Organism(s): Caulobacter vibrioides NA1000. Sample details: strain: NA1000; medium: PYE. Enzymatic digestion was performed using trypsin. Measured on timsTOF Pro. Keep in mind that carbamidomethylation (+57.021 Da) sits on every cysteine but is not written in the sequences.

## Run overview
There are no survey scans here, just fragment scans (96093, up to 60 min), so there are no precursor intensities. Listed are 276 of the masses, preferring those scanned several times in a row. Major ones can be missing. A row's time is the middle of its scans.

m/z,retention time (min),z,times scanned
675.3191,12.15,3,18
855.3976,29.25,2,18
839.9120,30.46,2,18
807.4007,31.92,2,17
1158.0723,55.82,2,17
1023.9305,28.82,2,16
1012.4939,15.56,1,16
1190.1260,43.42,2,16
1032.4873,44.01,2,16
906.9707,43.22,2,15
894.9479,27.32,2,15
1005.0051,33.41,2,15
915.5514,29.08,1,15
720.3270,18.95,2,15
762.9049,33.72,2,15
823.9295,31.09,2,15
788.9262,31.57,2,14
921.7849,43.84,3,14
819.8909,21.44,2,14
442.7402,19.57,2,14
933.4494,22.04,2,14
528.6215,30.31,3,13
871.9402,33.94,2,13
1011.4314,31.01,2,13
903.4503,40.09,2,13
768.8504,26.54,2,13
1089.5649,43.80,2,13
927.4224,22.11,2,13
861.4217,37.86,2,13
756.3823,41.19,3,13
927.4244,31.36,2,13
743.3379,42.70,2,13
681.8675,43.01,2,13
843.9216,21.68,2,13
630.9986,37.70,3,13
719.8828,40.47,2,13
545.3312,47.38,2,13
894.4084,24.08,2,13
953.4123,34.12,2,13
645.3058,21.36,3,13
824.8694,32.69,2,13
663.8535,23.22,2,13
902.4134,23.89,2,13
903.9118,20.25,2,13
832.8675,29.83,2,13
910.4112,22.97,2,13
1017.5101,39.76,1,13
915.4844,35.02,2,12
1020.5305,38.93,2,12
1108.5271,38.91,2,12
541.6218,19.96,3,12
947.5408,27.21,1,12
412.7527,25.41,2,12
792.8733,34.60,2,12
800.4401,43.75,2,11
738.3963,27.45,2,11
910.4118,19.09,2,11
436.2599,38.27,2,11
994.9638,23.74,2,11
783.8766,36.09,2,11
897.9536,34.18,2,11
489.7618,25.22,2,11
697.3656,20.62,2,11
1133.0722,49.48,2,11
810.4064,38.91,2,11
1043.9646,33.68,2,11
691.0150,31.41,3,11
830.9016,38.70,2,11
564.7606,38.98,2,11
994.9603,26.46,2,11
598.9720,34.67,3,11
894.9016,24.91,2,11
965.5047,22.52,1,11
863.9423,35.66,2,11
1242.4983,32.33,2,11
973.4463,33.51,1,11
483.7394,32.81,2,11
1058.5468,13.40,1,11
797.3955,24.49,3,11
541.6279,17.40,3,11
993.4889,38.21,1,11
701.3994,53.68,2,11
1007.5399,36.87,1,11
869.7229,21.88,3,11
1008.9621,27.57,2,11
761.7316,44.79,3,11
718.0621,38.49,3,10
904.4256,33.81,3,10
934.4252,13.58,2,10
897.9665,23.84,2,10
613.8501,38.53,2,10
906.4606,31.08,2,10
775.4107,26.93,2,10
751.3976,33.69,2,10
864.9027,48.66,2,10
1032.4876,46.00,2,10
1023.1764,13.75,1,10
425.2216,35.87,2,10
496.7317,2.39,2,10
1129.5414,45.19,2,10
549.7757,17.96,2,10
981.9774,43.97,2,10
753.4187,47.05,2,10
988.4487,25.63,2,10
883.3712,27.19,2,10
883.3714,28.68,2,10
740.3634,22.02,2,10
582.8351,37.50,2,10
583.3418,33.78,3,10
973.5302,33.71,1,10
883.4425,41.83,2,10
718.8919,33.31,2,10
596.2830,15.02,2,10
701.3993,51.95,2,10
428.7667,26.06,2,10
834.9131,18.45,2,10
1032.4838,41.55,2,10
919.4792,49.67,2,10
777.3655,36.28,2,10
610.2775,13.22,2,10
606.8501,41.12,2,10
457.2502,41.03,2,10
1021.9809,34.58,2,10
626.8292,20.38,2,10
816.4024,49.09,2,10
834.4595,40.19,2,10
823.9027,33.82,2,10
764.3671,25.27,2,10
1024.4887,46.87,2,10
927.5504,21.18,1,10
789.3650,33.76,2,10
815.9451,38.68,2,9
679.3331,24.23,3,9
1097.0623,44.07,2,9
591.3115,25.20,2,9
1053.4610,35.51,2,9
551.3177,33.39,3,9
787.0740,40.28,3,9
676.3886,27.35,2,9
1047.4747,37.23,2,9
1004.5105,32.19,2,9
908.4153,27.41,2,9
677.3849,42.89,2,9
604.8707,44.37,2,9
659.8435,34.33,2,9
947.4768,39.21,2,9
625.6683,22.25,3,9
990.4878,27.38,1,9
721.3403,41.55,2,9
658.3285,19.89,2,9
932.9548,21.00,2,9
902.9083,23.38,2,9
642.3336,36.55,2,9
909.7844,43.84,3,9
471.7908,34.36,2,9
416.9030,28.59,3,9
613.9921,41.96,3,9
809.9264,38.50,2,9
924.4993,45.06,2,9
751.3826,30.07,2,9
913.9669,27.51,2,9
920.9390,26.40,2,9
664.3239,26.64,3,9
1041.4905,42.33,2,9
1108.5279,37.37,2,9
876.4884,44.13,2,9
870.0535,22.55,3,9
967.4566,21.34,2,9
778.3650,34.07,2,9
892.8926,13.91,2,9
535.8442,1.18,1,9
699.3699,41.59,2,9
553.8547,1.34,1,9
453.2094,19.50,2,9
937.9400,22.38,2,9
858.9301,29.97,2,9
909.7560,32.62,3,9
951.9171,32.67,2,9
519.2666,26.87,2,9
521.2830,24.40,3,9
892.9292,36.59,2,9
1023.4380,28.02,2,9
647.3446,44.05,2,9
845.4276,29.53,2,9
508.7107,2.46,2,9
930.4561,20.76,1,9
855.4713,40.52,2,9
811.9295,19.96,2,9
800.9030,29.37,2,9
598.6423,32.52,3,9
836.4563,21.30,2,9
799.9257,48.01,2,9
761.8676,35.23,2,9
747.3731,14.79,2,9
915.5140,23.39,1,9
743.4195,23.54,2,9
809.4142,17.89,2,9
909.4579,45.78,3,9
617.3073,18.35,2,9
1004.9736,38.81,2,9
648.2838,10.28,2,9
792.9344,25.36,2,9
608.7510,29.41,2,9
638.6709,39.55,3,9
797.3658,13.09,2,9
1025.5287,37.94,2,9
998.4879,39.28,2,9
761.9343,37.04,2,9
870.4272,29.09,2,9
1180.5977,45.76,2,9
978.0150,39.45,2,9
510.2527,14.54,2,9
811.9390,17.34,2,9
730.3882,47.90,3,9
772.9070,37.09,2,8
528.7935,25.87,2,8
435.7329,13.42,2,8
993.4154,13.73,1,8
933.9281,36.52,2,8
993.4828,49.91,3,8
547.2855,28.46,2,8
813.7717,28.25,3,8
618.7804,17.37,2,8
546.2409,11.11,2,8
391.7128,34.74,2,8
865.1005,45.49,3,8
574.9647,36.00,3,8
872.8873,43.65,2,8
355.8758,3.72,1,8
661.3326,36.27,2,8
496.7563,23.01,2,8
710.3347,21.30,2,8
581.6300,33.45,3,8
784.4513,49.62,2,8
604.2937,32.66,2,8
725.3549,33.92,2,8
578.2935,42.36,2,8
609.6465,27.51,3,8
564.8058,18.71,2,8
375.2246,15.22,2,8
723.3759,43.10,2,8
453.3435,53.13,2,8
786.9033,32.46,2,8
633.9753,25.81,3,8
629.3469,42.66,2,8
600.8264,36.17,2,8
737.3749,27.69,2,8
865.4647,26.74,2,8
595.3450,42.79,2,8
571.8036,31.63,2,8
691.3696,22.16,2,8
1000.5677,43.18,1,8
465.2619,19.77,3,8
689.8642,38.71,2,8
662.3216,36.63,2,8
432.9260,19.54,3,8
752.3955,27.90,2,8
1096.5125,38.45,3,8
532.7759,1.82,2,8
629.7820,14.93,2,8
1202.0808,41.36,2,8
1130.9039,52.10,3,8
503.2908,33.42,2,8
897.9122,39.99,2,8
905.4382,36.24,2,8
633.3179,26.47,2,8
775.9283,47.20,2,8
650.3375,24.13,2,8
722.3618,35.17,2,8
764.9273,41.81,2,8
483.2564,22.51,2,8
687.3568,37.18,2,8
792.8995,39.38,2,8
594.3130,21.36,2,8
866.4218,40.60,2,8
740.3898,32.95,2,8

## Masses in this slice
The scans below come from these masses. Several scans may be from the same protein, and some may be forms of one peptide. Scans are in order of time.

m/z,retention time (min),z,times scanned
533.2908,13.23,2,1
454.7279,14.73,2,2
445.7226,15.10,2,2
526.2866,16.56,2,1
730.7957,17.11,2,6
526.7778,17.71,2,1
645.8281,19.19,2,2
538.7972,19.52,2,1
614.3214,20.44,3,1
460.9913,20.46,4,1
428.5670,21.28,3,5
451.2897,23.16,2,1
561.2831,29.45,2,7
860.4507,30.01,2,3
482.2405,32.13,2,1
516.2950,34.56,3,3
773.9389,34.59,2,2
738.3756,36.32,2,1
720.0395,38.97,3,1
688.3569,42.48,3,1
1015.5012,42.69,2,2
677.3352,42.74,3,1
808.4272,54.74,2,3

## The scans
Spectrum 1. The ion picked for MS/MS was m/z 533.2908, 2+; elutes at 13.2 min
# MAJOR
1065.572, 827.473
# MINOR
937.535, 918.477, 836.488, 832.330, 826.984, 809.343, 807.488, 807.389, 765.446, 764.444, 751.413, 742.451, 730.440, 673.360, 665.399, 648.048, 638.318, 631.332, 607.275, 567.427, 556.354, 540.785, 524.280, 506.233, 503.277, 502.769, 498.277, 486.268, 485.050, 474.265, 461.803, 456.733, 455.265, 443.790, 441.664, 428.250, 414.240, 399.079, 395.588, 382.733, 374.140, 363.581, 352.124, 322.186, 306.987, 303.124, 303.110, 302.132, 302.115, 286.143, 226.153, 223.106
Ranking: no reliable match

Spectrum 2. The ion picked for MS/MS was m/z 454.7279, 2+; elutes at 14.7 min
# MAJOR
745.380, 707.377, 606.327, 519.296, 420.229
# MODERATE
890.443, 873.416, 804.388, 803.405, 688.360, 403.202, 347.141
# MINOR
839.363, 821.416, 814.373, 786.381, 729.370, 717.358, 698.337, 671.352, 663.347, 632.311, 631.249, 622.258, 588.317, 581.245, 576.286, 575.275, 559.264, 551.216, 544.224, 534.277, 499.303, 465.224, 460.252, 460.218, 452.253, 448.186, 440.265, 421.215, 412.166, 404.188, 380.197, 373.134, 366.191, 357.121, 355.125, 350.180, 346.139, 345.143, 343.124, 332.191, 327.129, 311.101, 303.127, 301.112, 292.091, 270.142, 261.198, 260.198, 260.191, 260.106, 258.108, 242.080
Ranking:
1. SNTSVCLK (0.99)
Assignments: 260.106 int VC, 260.198 y(2), 303.127 b(3), 347.141 int SVC, 373.134 b(4)-17, 403.202 y(3)-17, 420.229 y(3), 448.186 int TSVC, 519.296 y(4), 588.317 y(5)-18, 606.327 y(5), 631.249 b(6)-18, 707.377 y(6), 803.405 y(7)-18, 804.388 y(7)-17, 821.416 y(7)

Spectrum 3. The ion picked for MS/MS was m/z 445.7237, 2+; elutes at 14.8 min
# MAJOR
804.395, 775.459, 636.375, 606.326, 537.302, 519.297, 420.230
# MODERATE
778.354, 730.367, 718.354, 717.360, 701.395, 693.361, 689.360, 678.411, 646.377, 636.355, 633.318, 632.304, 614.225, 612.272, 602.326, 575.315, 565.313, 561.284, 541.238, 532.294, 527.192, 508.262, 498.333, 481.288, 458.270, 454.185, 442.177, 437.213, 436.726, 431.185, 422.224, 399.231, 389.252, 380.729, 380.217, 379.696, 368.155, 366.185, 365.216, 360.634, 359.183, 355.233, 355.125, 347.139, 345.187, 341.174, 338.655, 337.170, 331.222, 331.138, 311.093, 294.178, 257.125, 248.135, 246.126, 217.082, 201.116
Compared with scan 2, this peptide measures about 18.01 Da lighter. The peaks in common include that scan's y(3), y(4) and y(5). Moved by the same mass: that scan's y(6) to 689.360.
Ranking:
1. SNT[Dehydrated]SVCLK (0.75)
2. S[Dehydrated]NTSVCLK (0.10)
The site of the modification is ambiguous.
Assignments (best match): 257.125 a(3), 345.187 y(6)(2+), 347.139 int SVC, 355.125 b(4)-17, 420.230 y(3), 436.726 precursor-18(2+), 437.213 precursor-17(2+), 454.185 b(5)-17, 519.297 y(4), 606.326 y(5), 614.225 b(6)-17, 689.360 y(6)

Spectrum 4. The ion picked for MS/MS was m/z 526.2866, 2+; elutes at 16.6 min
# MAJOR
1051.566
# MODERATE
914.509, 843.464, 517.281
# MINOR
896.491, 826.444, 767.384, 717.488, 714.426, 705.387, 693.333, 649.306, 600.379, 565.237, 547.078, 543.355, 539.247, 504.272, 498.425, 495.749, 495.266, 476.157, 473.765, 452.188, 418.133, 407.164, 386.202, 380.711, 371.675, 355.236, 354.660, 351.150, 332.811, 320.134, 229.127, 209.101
Ranking:
1. HAENGLAIAR (0.99)
Assignments: 209.101 b(2), 229.127 y(2)-17, 320.134 b(3)-18, 355.236 int GLAI, 452.188 b(4), 517.281 precursor-18(2+), 543.355 y(5), 600.379 y(6), 693.333 b(7), 714.426 y(7), 826.444 y(8)-17, 843.464 y(8), 896.491 y(9)-18, 914.509 y(9), 1051.566 precursor

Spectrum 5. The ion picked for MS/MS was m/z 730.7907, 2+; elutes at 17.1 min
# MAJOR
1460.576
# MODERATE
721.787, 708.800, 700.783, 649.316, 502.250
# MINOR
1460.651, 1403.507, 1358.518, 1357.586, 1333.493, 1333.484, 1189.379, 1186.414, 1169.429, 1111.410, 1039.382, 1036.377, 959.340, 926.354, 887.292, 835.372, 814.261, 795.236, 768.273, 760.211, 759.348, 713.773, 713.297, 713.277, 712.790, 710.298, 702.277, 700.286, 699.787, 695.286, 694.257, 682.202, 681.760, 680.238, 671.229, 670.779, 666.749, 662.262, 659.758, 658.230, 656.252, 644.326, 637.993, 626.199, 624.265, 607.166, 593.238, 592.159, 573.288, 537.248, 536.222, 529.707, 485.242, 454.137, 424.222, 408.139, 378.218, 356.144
Ranking: unidentified

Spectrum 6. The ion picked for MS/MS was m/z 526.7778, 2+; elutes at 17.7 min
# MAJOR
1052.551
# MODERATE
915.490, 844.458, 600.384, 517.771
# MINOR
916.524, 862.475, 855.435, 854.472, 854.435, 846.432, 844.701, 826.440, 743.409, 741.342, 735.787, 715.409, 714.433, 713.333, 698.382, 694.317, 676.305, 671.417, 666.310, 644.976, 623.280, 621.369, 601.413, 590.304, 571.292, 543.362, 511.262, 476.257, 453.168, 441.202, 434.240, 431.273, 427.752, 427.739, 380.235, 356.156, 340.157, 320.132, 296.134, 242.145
Against scan 4, the neutral mass is about 0.98 Da heavier. Shared peaks include that scan's y(5) and y(6). Shifted by that mass: scan 4's b(7) to 694.317, y(7) to 715.409, y(8) to 844.458, y(9) to 915.490.
Ranking:
1. HAEN[Deamidated]GLAIAR (0.99)
Assignments: 517.771 precursor-18(2+), 543.362 y(5), 600.384 y(6), 623.280 b(6), 676.305 b(7)-18, 694.317 b(7), 698.382 y(7)-17, 715.409 y(7), 826.440 y(8)-18, 844.458 y(8), 915.490 y(9), 1052.551 precursor

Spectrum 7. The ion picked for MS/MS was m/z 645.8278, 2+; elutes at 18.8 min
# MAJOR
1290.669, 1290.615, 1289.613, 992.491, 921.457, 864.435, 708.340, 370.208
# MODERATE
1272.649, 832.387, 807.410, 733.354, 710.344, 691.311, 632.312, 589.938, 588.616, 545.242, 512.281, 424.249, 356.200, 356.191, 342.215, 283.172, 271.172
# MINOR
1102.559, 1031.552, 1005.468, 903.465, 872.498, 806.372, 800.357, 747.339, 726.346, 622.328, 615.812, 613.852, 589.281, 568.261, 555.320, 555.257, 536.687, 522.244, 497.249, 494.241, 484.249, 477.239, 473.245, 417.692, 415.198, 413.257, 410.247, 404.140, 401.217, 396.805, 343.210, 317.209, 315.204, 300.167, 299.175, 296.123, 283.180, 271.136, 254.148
Ranking:
1. GAAVAGGVGGANYAR (0.90)
Assignments: 299.175 b(4), 342.215 a(5), 370.208 b(5), 484.249 b(7), 622.328 b(9)-18, 691.311 y(7)-17, 708.340 y(7), 807.410 y(8), 864.435 y(9), 921.457 y(10), 992.491 y(11)

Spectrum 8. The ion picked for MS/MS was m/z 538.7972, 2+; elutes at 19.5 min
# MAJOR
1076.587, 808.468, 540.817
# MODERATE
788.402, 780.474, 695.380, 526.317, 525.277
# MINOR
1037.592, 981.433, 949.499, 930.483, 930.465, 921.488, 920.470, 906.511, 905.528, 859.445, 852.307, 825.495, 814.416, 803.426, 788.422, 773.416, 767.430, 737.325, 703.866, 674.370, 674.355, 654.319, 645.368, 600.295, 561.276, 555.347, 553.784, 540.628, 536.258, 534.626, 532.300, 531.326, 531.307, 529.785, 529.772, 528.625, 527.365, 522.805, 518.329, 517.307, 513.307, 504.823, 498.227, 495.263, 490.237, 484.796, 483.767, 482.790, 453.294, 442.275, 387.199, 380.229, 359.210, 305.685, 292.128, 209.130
Ranking:
1. RGFEALNAAK (0.90)
Assignments: 490.237 b(4), 529.785 precursor-18(2+), 561.276 b(5), 674.355 b(6), 788.402 b(7), 859.445 b(8), 920.470 y(9), 930.483 b(9), 1076.587 precursor

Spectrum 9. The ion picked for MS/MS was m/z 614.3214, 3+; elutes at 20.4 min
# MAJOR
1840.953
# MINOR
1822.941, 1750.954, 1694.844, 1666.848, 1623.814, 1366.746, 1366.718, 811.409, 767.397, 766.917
Ranking: unassigned

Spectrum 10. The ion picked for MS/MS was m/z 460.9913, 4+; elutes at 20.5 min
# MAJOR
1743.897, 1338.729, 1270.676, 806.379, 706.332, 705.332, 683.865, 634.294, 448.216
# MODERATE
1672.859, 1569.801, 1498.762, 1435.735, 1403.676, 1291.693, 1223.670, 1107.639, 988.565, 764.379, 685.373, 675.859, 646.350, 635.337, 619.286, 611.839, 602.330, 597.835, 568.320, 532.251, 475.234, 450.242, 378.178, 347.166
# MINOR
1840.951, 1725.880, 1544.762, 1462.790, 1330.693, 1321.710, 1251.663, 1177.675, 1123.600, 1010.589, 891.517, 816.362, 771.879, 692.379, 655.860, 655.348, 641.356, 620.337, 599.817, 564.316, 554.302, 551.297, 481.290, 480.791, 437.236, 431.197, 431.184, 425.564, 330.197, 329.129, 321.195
Ranking:
1. PAIRPARPEFSSGPCAK (0.99)
Assignments: 329.129 int PCA, 330.197 b(9)(3+), 378.178 y(3), 437.236 b(12)(3+), 475.234 y(4), 532.251 y(5), 551.297 int PARPE, 568.320 b(10)(2+), 611.839 b(11)(2+), 619.286 y(6), 646.350 b(12)-18(2+), 655.348 b(12)(2+), 683.865 b(13)(2+), 706.332 y(7), 771.879 y(14)-17(2+), 988.565 b(9), 1291.693 b(12)-18, 1403.676 y(13), 1672.859 y(15), 1725.880 y(16)-18, 1743.897 y(16), 1840.951 precursor

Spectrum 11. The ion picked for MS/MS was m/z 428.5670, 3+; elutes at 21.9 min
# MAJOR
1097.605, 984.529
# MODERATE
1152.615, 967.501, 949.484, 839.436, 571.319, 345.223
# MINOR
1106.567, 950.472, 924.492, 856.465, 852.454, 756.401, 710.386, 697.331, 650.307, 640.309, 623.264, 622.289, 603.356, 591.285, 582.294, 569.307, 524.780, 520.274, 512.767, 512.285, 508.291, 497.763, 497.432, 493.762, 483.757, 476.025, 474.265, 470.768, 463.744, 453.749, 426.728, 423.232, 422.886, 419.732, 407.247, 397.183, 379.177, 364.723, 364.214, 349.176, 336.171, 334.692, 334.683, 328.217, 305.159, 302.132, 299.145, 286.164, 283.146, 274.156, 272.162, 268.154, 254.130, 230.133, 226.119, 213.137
Ranking:
1. WLQERPEVAR (0.99)
Assignments: 286.164 y(5)(2+), 345.223 y(3), 364.214 y(6)(2+), 419.732 y(7)-18(2+), 422.886 precursor-17(3+), 474.265 y(4), 483.757 y(8)-18(2+), 571.319 y(5), 710.386 y(6)-17, 839.436 y(7)-17, 856.465 y(7), 967.501 y(8)-17, 984.529 y(8), 1097.605 y(9)

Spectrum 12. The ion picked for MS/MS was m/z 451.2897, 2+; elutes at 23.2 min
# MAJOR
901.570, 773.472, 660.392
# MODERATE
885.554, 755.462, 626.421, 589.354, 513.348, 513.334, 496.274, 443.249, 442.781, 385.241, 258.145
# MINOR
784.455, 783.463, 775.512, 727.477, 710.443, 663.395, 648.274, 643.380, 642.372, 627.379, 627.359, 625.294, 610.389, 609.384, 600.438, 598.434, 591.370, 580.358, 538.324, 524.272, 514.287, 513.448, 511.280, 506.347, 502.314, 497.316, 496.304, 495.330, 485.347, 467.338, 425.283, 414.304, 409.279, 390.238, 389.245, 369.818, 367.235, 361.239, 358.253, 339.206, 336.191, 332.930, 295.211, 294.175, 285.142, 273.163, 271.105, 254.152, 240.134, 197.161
Ranking:
1. KLASLLEK (0.99)
Assignments: 258.145 y(2)-18, 295.211 b(3)-18, 385.241 int LASL, 389.245 y(3), 442.781 precursor-17(2+), 443.249 int SLLE, 495.330 b(5)-18, 496.304 b(5)-17, 502.314 y(4), 513.334 b(5), 589.354 y(5), 609.384 b(6)-17, 626.421 b(6), 642.372 y(6)-18, 660.392 y(6), 755.462 b(7), 773.472 y(7), 901.570 precursor

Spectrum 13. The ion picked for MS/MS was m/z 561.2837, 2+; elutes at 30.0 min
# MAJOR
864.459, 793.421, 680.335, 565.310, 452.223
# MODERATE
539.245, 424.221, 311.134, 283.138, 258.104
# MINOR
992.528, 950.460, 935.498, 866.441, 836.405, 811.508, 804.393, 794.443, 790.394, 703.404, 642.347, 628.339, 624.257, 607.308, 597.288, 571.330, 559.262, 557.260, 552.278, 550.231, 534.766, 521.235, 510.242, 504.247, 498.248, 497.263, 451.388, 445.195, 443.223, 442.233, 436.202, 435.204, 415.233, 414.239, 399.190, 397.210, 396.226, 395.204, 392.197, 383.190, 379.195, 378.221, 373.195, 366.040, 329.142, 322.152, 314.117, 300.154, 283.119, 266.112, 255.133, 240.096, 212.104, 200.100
Ranking:
1. EGAALDIGGYR (0.99)
Assignments: 240.096 b(3)-18, 258.104 b(3), 300.154 int ALD, 311.134 b(4)-18, 329.142 b(4), 395.204 y(3), 397.210 y(7)(2+), 424.221 b(5)-18, 435.204 y(4)-17, 442.233 b(5), 452.223 y(4), 539.245 b(6)-18, 552.278 precursor-18(2+), 557.260 b(6), 565.310 y(5), 680.335 y(6), 793.421 y(7), 864.459 y(8), 935.498 y(9), 992.528 y(10)

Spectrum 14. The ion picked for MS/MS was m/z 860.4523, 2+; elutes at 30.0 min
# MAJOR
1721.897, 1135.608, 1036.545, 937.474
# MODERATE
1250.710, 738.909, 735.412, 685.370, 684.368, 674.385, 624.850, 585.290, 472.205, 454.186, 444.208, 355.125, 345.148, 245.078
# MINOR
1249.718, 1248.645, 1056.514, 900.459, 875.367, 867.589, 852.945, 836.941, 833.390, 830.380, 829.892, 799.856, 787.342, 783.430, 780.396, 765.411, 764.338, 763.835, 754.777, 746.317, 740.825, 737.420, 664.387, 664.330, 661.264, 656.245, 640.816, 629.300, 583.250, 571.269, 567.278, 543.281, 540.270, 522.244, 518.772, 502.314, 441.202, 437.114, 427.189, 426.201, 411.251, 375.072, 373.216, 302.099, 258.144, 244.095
Ranking:
1. AGDEVLVVDSAYKPTR (0.99)
Assignments: 244.095 b(3), 245.078 int DE, 302.099 int GDE, 355.125 b(4)-18, 373.216 y(3), 444.208 a(5), 454.186 b(5)-18, 472.205 b(5), 518.772 y(9)(2+), 567.278 b(6)-18, 585.290 b(6), 624.850 y(11)(2+), 664.387 y(5), 674.385 y(12)(2+), 684.368 b(7), 735.412 y(6), 738.909 y(13)(2+), 765.411 b(8)-18, 783.430 b(8), 937.474 y(8), 1036.545 y(9), 1056.514 b(11), 1135.608 y(10)

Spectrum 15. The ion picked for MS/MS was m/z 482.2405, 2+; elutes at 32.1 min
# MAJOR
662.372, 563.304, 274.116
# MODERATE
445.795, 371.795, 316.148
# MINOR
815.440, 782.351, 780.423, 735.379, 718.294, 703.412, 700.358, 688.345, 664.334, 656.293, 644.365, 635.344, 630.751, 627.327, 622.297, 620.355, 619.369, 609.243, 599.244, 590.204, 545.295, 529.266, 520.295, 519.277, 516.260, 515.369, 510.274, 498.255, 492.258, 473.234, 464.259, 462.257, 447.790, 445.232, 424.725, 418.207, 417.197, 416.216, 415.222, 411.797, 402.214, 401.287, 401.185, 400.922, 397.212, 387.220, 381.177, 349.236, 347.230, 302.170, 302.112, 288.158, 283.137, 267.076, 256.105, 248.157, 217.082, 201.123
Ranking:
1. DWVTDVTK (0.99)
Assignments: 201.123 int VT, 217.082 int TD, 248.157 y(2), 274.116 a(2), 302.112 b(2), 316.148 int VTD, 347.230 y(3), 401.185 b(3), 415.222 int VTDV, 416.216 y(7)-17(2+), 417.197 int TDVT, 424.725 y(7)(2+), 445.232 y(4)-17, 462.257 y(4), 473.234 precursor-18(2+), 545.295 y(5)-18, 563.304 y(5), 599.244 b(5)-18, 644.365 y(6)-18, 662.372 y(6)

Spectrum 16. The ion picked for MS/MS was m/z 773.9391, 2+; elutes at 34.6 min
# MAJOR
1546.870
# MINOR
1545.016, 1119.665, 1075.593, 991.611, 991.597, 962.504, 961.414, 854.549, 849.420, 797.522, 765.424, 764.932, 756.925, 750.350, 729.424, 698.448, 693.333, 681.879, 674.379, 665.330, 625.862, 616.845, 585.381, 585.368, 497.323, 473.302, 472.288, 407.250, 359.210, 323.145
Ranking:
1. ALGGEGAHGVLILSPR (0.99)
Assignments: 323.145 int GAHG, 359.210 y(3), 472.288 y(4), 585.368 y(5), 681.879 y(14)(2+), 693.333 b(8), 698.448 y(6), 729.424 y(15)-18(2+), 750.350 b(9), 764.932 precursor-18(2+), 765.424 precursor-17(2+), 797.522 y(7), 849.420 b(10), 854.549 y(8), 962.504 b(11), 991.611 y(9), 1075.593 b(12), 1119.665 y(11), 1546.870 precursor

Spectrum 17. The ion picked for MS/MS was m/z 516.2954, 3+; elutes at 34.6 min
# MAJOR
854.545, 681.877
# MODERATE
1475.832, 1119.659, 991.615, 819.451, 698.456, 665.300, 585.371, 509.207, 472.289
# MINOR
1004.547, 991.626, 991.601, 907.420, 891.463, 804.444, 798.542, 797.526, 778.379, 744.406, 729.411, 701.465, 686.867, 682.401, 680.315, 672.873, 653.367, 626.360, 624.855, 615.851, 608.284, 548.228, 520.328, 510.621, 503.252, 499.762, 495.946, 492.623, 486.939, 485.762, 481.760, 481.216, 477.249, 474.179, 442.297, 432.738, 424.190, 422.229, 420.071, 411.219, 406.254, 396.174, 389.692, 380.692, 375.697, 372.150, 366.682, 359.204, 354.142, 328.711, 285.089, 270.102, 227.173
The same neutral mass as scan 16, at another charge and at about the same time. Recurring here: scan 16's y(4), y(5), y(6), y(7), y(8), y(9), y(11) and y(14)(2+).
Ranking:
1. ALGGEGAHGVLILSPR (0.99)
Assignments: 227.173 int LI, 359.204 y(3), 472.289 y(4), 481.760 b(11)(2+), 510.621 precursor-17(3+), 585.371 y(5), 615.851 y(12)-18(2+), 624.855 y(12)(2+), 653.367 y(13)(2+), 672.873 y(14)-18(2+), 681.877 y(14)(2+), 698.456 y(6), 729.411 y(15)-18(2+), 797.526 y(7), 854.545 y(8), 991.601 y(9), 1119.659 y(11), 1475.832 y(15)

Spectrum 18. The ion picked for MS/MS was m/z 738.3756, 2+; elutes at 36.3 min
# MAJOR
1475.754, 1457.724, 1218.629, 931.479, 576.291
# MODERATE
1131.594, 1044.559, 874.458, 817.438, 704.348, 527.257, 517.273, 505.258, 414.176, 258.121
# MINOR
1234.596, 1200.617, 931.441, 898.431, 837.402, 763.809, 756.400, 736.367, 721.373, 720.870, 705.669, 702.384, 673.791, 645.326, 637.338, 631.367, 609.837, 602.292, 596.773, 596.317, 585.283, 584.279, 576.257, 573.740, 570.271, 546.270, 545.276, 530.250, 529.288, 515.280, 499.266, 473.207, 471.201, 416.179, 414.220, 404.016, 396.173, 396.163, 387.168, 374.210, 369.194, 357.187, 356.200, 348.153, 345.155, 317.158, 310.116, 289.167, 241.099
Ranking:
1. WASSIGGLQAMQAR (0.99)
Assignments: 258.121 b(2), 317.158 a(3), 345.155 b(3), 357.187 y(3)-17, 374.210 y(3), 414.176 b(4)-18, 505.258 y(4), 517.273 a(5), 527.257 b(5)-18, 545.276 b(5), 576.291 y(5), 584.279 b(6)-18, 602.292 b(6), 645.326 y(13)(2+), 704.348 y(6), 817.438 y(7), 874.458 y(8), 931.479 y(9), 1044.559 y(10), 1131.594 y(11), 1200.617 y(12)-18, 1218.629 y(12)

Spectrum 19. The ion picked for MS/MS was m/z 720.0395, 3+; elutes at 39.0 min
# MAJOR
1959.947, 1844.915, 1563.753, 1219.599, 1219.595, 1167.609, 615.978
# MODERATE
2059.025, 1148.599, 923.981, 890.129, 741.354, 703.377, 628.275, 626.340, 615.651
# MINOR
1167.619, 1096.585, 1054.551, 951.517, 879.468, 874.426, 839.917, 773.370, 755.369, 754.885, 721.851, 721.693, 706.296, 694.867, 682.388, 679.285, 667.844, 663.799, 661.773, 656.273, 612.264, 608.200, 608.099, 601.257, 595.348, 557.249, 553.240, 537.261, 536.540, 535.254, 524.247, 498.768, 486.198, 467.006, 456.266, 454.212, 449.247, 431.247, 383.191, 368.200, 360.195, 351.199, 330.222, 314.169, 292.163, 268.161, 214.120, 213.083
Ranking:
1. VVDPAICALPEDAQADFAKK (0.40)
2. something else (0.60)
Assignments: 314.169 b(3), 383.191 int VDPA, 595.348 b(6), 612.264 int PEDAQA, 755.369 b(7), 773.370 y(14)-18(2+), 874.426 y(16)(2+), 1219.595 y(11), 1563.753 y(14), 1844.915 y(17), 1959.947 y(18), 2059.025 y(19)

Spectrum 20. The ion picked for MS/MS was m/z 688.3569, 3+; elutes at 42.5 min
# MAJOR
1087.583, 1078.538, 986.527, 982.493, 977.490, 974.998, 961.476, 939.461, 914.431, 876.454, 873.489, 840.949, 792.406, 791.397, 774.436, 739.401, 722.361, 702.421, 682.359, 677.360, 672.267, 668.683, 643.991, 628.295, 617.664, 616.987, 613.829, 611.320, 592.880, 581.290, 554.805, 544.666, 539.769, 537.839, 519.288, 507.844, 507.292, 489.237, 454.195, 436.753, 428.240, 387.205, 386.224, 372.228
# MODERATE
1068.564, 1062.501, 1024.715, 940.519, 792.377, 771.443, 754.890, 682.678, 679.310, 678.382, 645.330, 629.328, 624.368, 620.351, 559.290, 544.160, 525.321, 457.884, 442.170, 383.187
Ranking:
1. VDPAKDLVFTWNGTTSGVR (0.99)
Assignments: 383.187 b(4), 387.205 y(8)-18(2+), 489.237 y(9)(2+), 519.288 y(5), 539.769 y(10)(2+), 616.987 y(17)(3+), 624.368 int PAKDLV, 677.360 y(7), 682.359 precursor-18(3+), 682.678 precursor-17(3+), 722.361 b(13)(2+), 739.401 b(7), 791.397 y(8), 840.949 y(15)(2+), 876.454 y(16)(2+), 977.490 y(9), 982.493 y(18)(2+), 1068.564 b(10)-18, 1078.538 y(10)

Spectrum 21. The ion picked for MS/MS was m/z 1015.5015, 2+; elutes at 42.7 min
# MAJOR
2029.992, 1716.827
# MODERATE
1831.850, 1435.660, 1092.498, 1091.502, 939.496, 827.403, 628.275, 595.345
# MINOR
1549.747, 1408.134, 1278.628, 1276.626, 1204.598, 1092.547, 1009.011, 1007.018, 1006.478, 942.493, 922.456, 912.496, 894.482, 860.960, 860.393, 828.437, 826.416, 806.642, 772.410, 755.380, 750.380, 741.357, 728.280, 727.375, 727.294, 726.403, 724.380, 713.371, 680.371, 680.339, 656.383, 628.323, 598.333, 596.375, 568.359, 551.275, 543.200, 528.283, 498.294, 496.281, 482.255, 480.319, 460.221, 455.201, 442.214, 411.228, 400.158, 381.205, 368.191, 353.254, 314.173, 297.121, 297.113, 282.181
Ranking:
1. VVDPAICALPEDAQADFAK (0.99)
Assignments: 282.181 int PAI, 314.173 b(3), 411.228 b(4), 442.214 int PAIC, 482.255 b(5), 551.275 y(5), 595.345 b(6), 750.380 y(7), 755.380 b(7), 826.416 b(8), 939.496 b(9), 1006.478 precursor-18(2+), 1091.502 y(10), 1092.498 y(10) isotope, 1204.598 y(11), 1435.660 y(13), 1716.827 y(16), 1831.850 y(17), 2029.992 precursor

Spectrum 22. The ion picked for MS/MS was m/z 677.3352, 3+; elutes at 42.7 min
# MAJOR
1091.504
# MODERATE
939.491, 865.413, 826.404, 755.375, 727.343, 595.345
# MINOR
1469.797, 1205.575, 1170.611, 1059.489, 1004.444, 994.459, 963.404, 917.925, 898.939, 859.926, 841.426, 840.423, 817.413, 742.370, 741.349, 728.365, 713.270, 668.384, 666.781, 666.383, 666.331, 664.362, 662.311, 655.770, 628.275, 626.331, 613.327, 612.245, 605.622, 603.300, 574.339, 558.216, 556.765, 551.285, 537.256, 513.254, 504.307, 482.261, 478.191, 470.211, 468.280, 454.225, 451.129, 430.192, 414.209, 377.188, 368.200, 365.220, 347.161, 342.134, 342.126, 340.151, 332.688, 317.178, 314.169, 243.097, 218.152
Same neutral mass as scan 21, at another charge and at about the same time. Shared peaks include scan 21's b(3), b(5), b(6), b(7), b(8), b(9), y(5) and y(10).
Ranking:
1. VVDPAICALPEDAQADFAK (0.99)
Assignments: 218.152 y(2), 314.169 b(3), 365.220 y(3), 482.261 b(5), 537.256 y(10)-18(2+), 551.285 y(5), 595.345 b(6), 626.331 int PAICAL, 662.311 y(6)-17, 755.375 b(7), 826.404 b(8), 865.413 y(8), 939.491 b(9), 994.459 y(9), 1091.504 y(10)

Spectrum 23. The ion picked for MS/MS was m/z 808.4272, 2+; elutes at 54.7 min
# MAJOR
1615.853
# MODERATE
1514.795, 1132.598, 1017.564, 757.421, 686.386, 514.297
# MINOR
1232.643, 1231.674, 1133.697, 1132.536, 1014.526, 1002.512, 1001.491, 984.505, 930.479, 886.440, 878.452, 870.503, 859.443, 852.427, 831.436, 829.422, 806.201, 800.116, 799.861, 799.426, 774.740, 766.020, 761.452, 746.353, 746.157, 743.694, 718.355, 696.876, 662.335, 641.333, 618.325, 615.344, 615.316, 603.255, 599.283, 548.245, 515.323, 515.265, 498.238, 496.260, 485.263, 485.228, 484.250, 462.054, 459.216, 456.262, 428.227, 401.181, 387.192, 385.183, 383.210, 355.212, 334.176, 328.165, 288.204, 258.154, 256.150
Ranking:
1. TPWVDFLAATPEIR (0.99)
Assignments: 288.204 y(2), 385.183 b(3), 401.181 int WVD, 456.262 a(4), 484.250 b(4), 498.238 int PWVD, 514.297 y(4), 548.245 int WVDF, 599.283 b(5), 615.344 y(5), 686.386 y(6), 718.355 a(6), 746.353 b(6), 757.421 y(7), 799.426 precursor-18(2+), 831.436 a(7), 859.443 b(7), 870.503 y(8), 930.479 b(8), 1001.491 b(9), 1017.564 y(9), 1132.598 y(10), 1231.674 y(11), 1514.795 y(13), 1615.853 precursor

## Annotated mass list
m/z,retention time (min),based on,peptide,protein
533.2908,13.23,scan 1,unassigned,-
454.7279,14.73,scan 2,SNTSVCLK,phosphoserine transaminase (A0A0H3CCZ2)
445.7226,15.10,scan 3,SNT[Dehydrated]SVCLK (site uncertain),phosphoserine transaminase (A0A0H3CCZ2)
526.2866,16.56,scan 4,HAENGLAIAR,Cystathionine beta-lyase (A0A0H3C825)
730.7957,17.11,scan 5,unassigned,-
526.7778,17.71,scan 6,HAEN[Deamidated]GLAIAR,Cystathionine beta-lyase (A0A0H3C825)
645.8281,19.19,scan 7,GAAVAGGVGGANYAR,cdzD
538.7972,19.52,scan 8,RGFEALNAAK,Cystathionine beta-lyase (A0A0H3C825)
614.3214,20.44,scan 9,unassigned,-
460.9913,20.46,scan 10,PAIRPARPEFSSGPCAK,phosphoserine transaminase (A0A0H3CCZ2)
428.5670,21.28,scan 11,WLQERPEVAR,Cystathionine beta-lyase (A0A0H3C825)
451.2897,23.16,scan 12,KLASLLEK,phosphoserine transaminase (A0A0H3CCZ2)
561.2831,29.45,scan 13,EGAALDIGGYR,phosphoserine transaminase (A0A0H3CCZ2)
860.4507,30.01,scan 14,AGDEVLVVDSAYKPTR,Cystathionine beta-lyase (A0A0H3C825)
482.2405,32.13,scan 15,DWVTDVTK,phosphoserine transaminase (A0A0H3CCZ2)
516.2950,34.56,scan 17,ALGGEGAHGVLILSPR,phosphoserine transaminase (A0A0H3CCZ2)
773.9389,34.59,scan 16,ALGGEGAHGVLILSPR,phosphoserine transaminase (A0A0H3CCZ2)
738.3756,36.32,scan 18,WASSIGGLQAMQAR,phosphoserine transaminase (A0A0H3CCZ2)
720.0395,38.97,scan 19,VVDPAICALPEDAQADFAKK (only a guess),"phosphoserine transaminase (A0A0H3CCZ2), if the peptide is right"
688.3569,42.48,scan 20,VDPAKDLVFTWNGTTSGVR,phosphoserine transaminase (A0A0H3CCZ2)
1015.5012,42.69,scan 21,VVDPAICALPEDAQADFAK,phosphoserine transaminase (A0A0H3CCZ2)
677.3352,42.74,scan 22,VVDPAICALPEDAQADFAK,phosphoserine transaminase (A0A0H3CCZ2)
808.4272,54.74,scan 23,TPWVDFLAATPEIR,phosphoserine transaminase (A0A0H3CCZ2)

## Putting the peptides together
- Scans 2, 3, 10, 12, 13, 15, 16, 17, 18, 20, 21, 22 and 23: 10 peptides of phosphoserine transaminase (CCNA_03323, A0A0H3CCZ2). These scans cover residues 8-24, 105-112, 135-153, 196-211, 269-282 and 297-356 of its 396 residues. Scan 19 may belong here too.
- Scans 4, 6, 8, 11 and 14: 4 peptides of Cystathionine beta-lyase (CCNA_01491, A0A0H3C825). These scans cover residues 91-106, 257-276 and 376-385 of its 386 residues.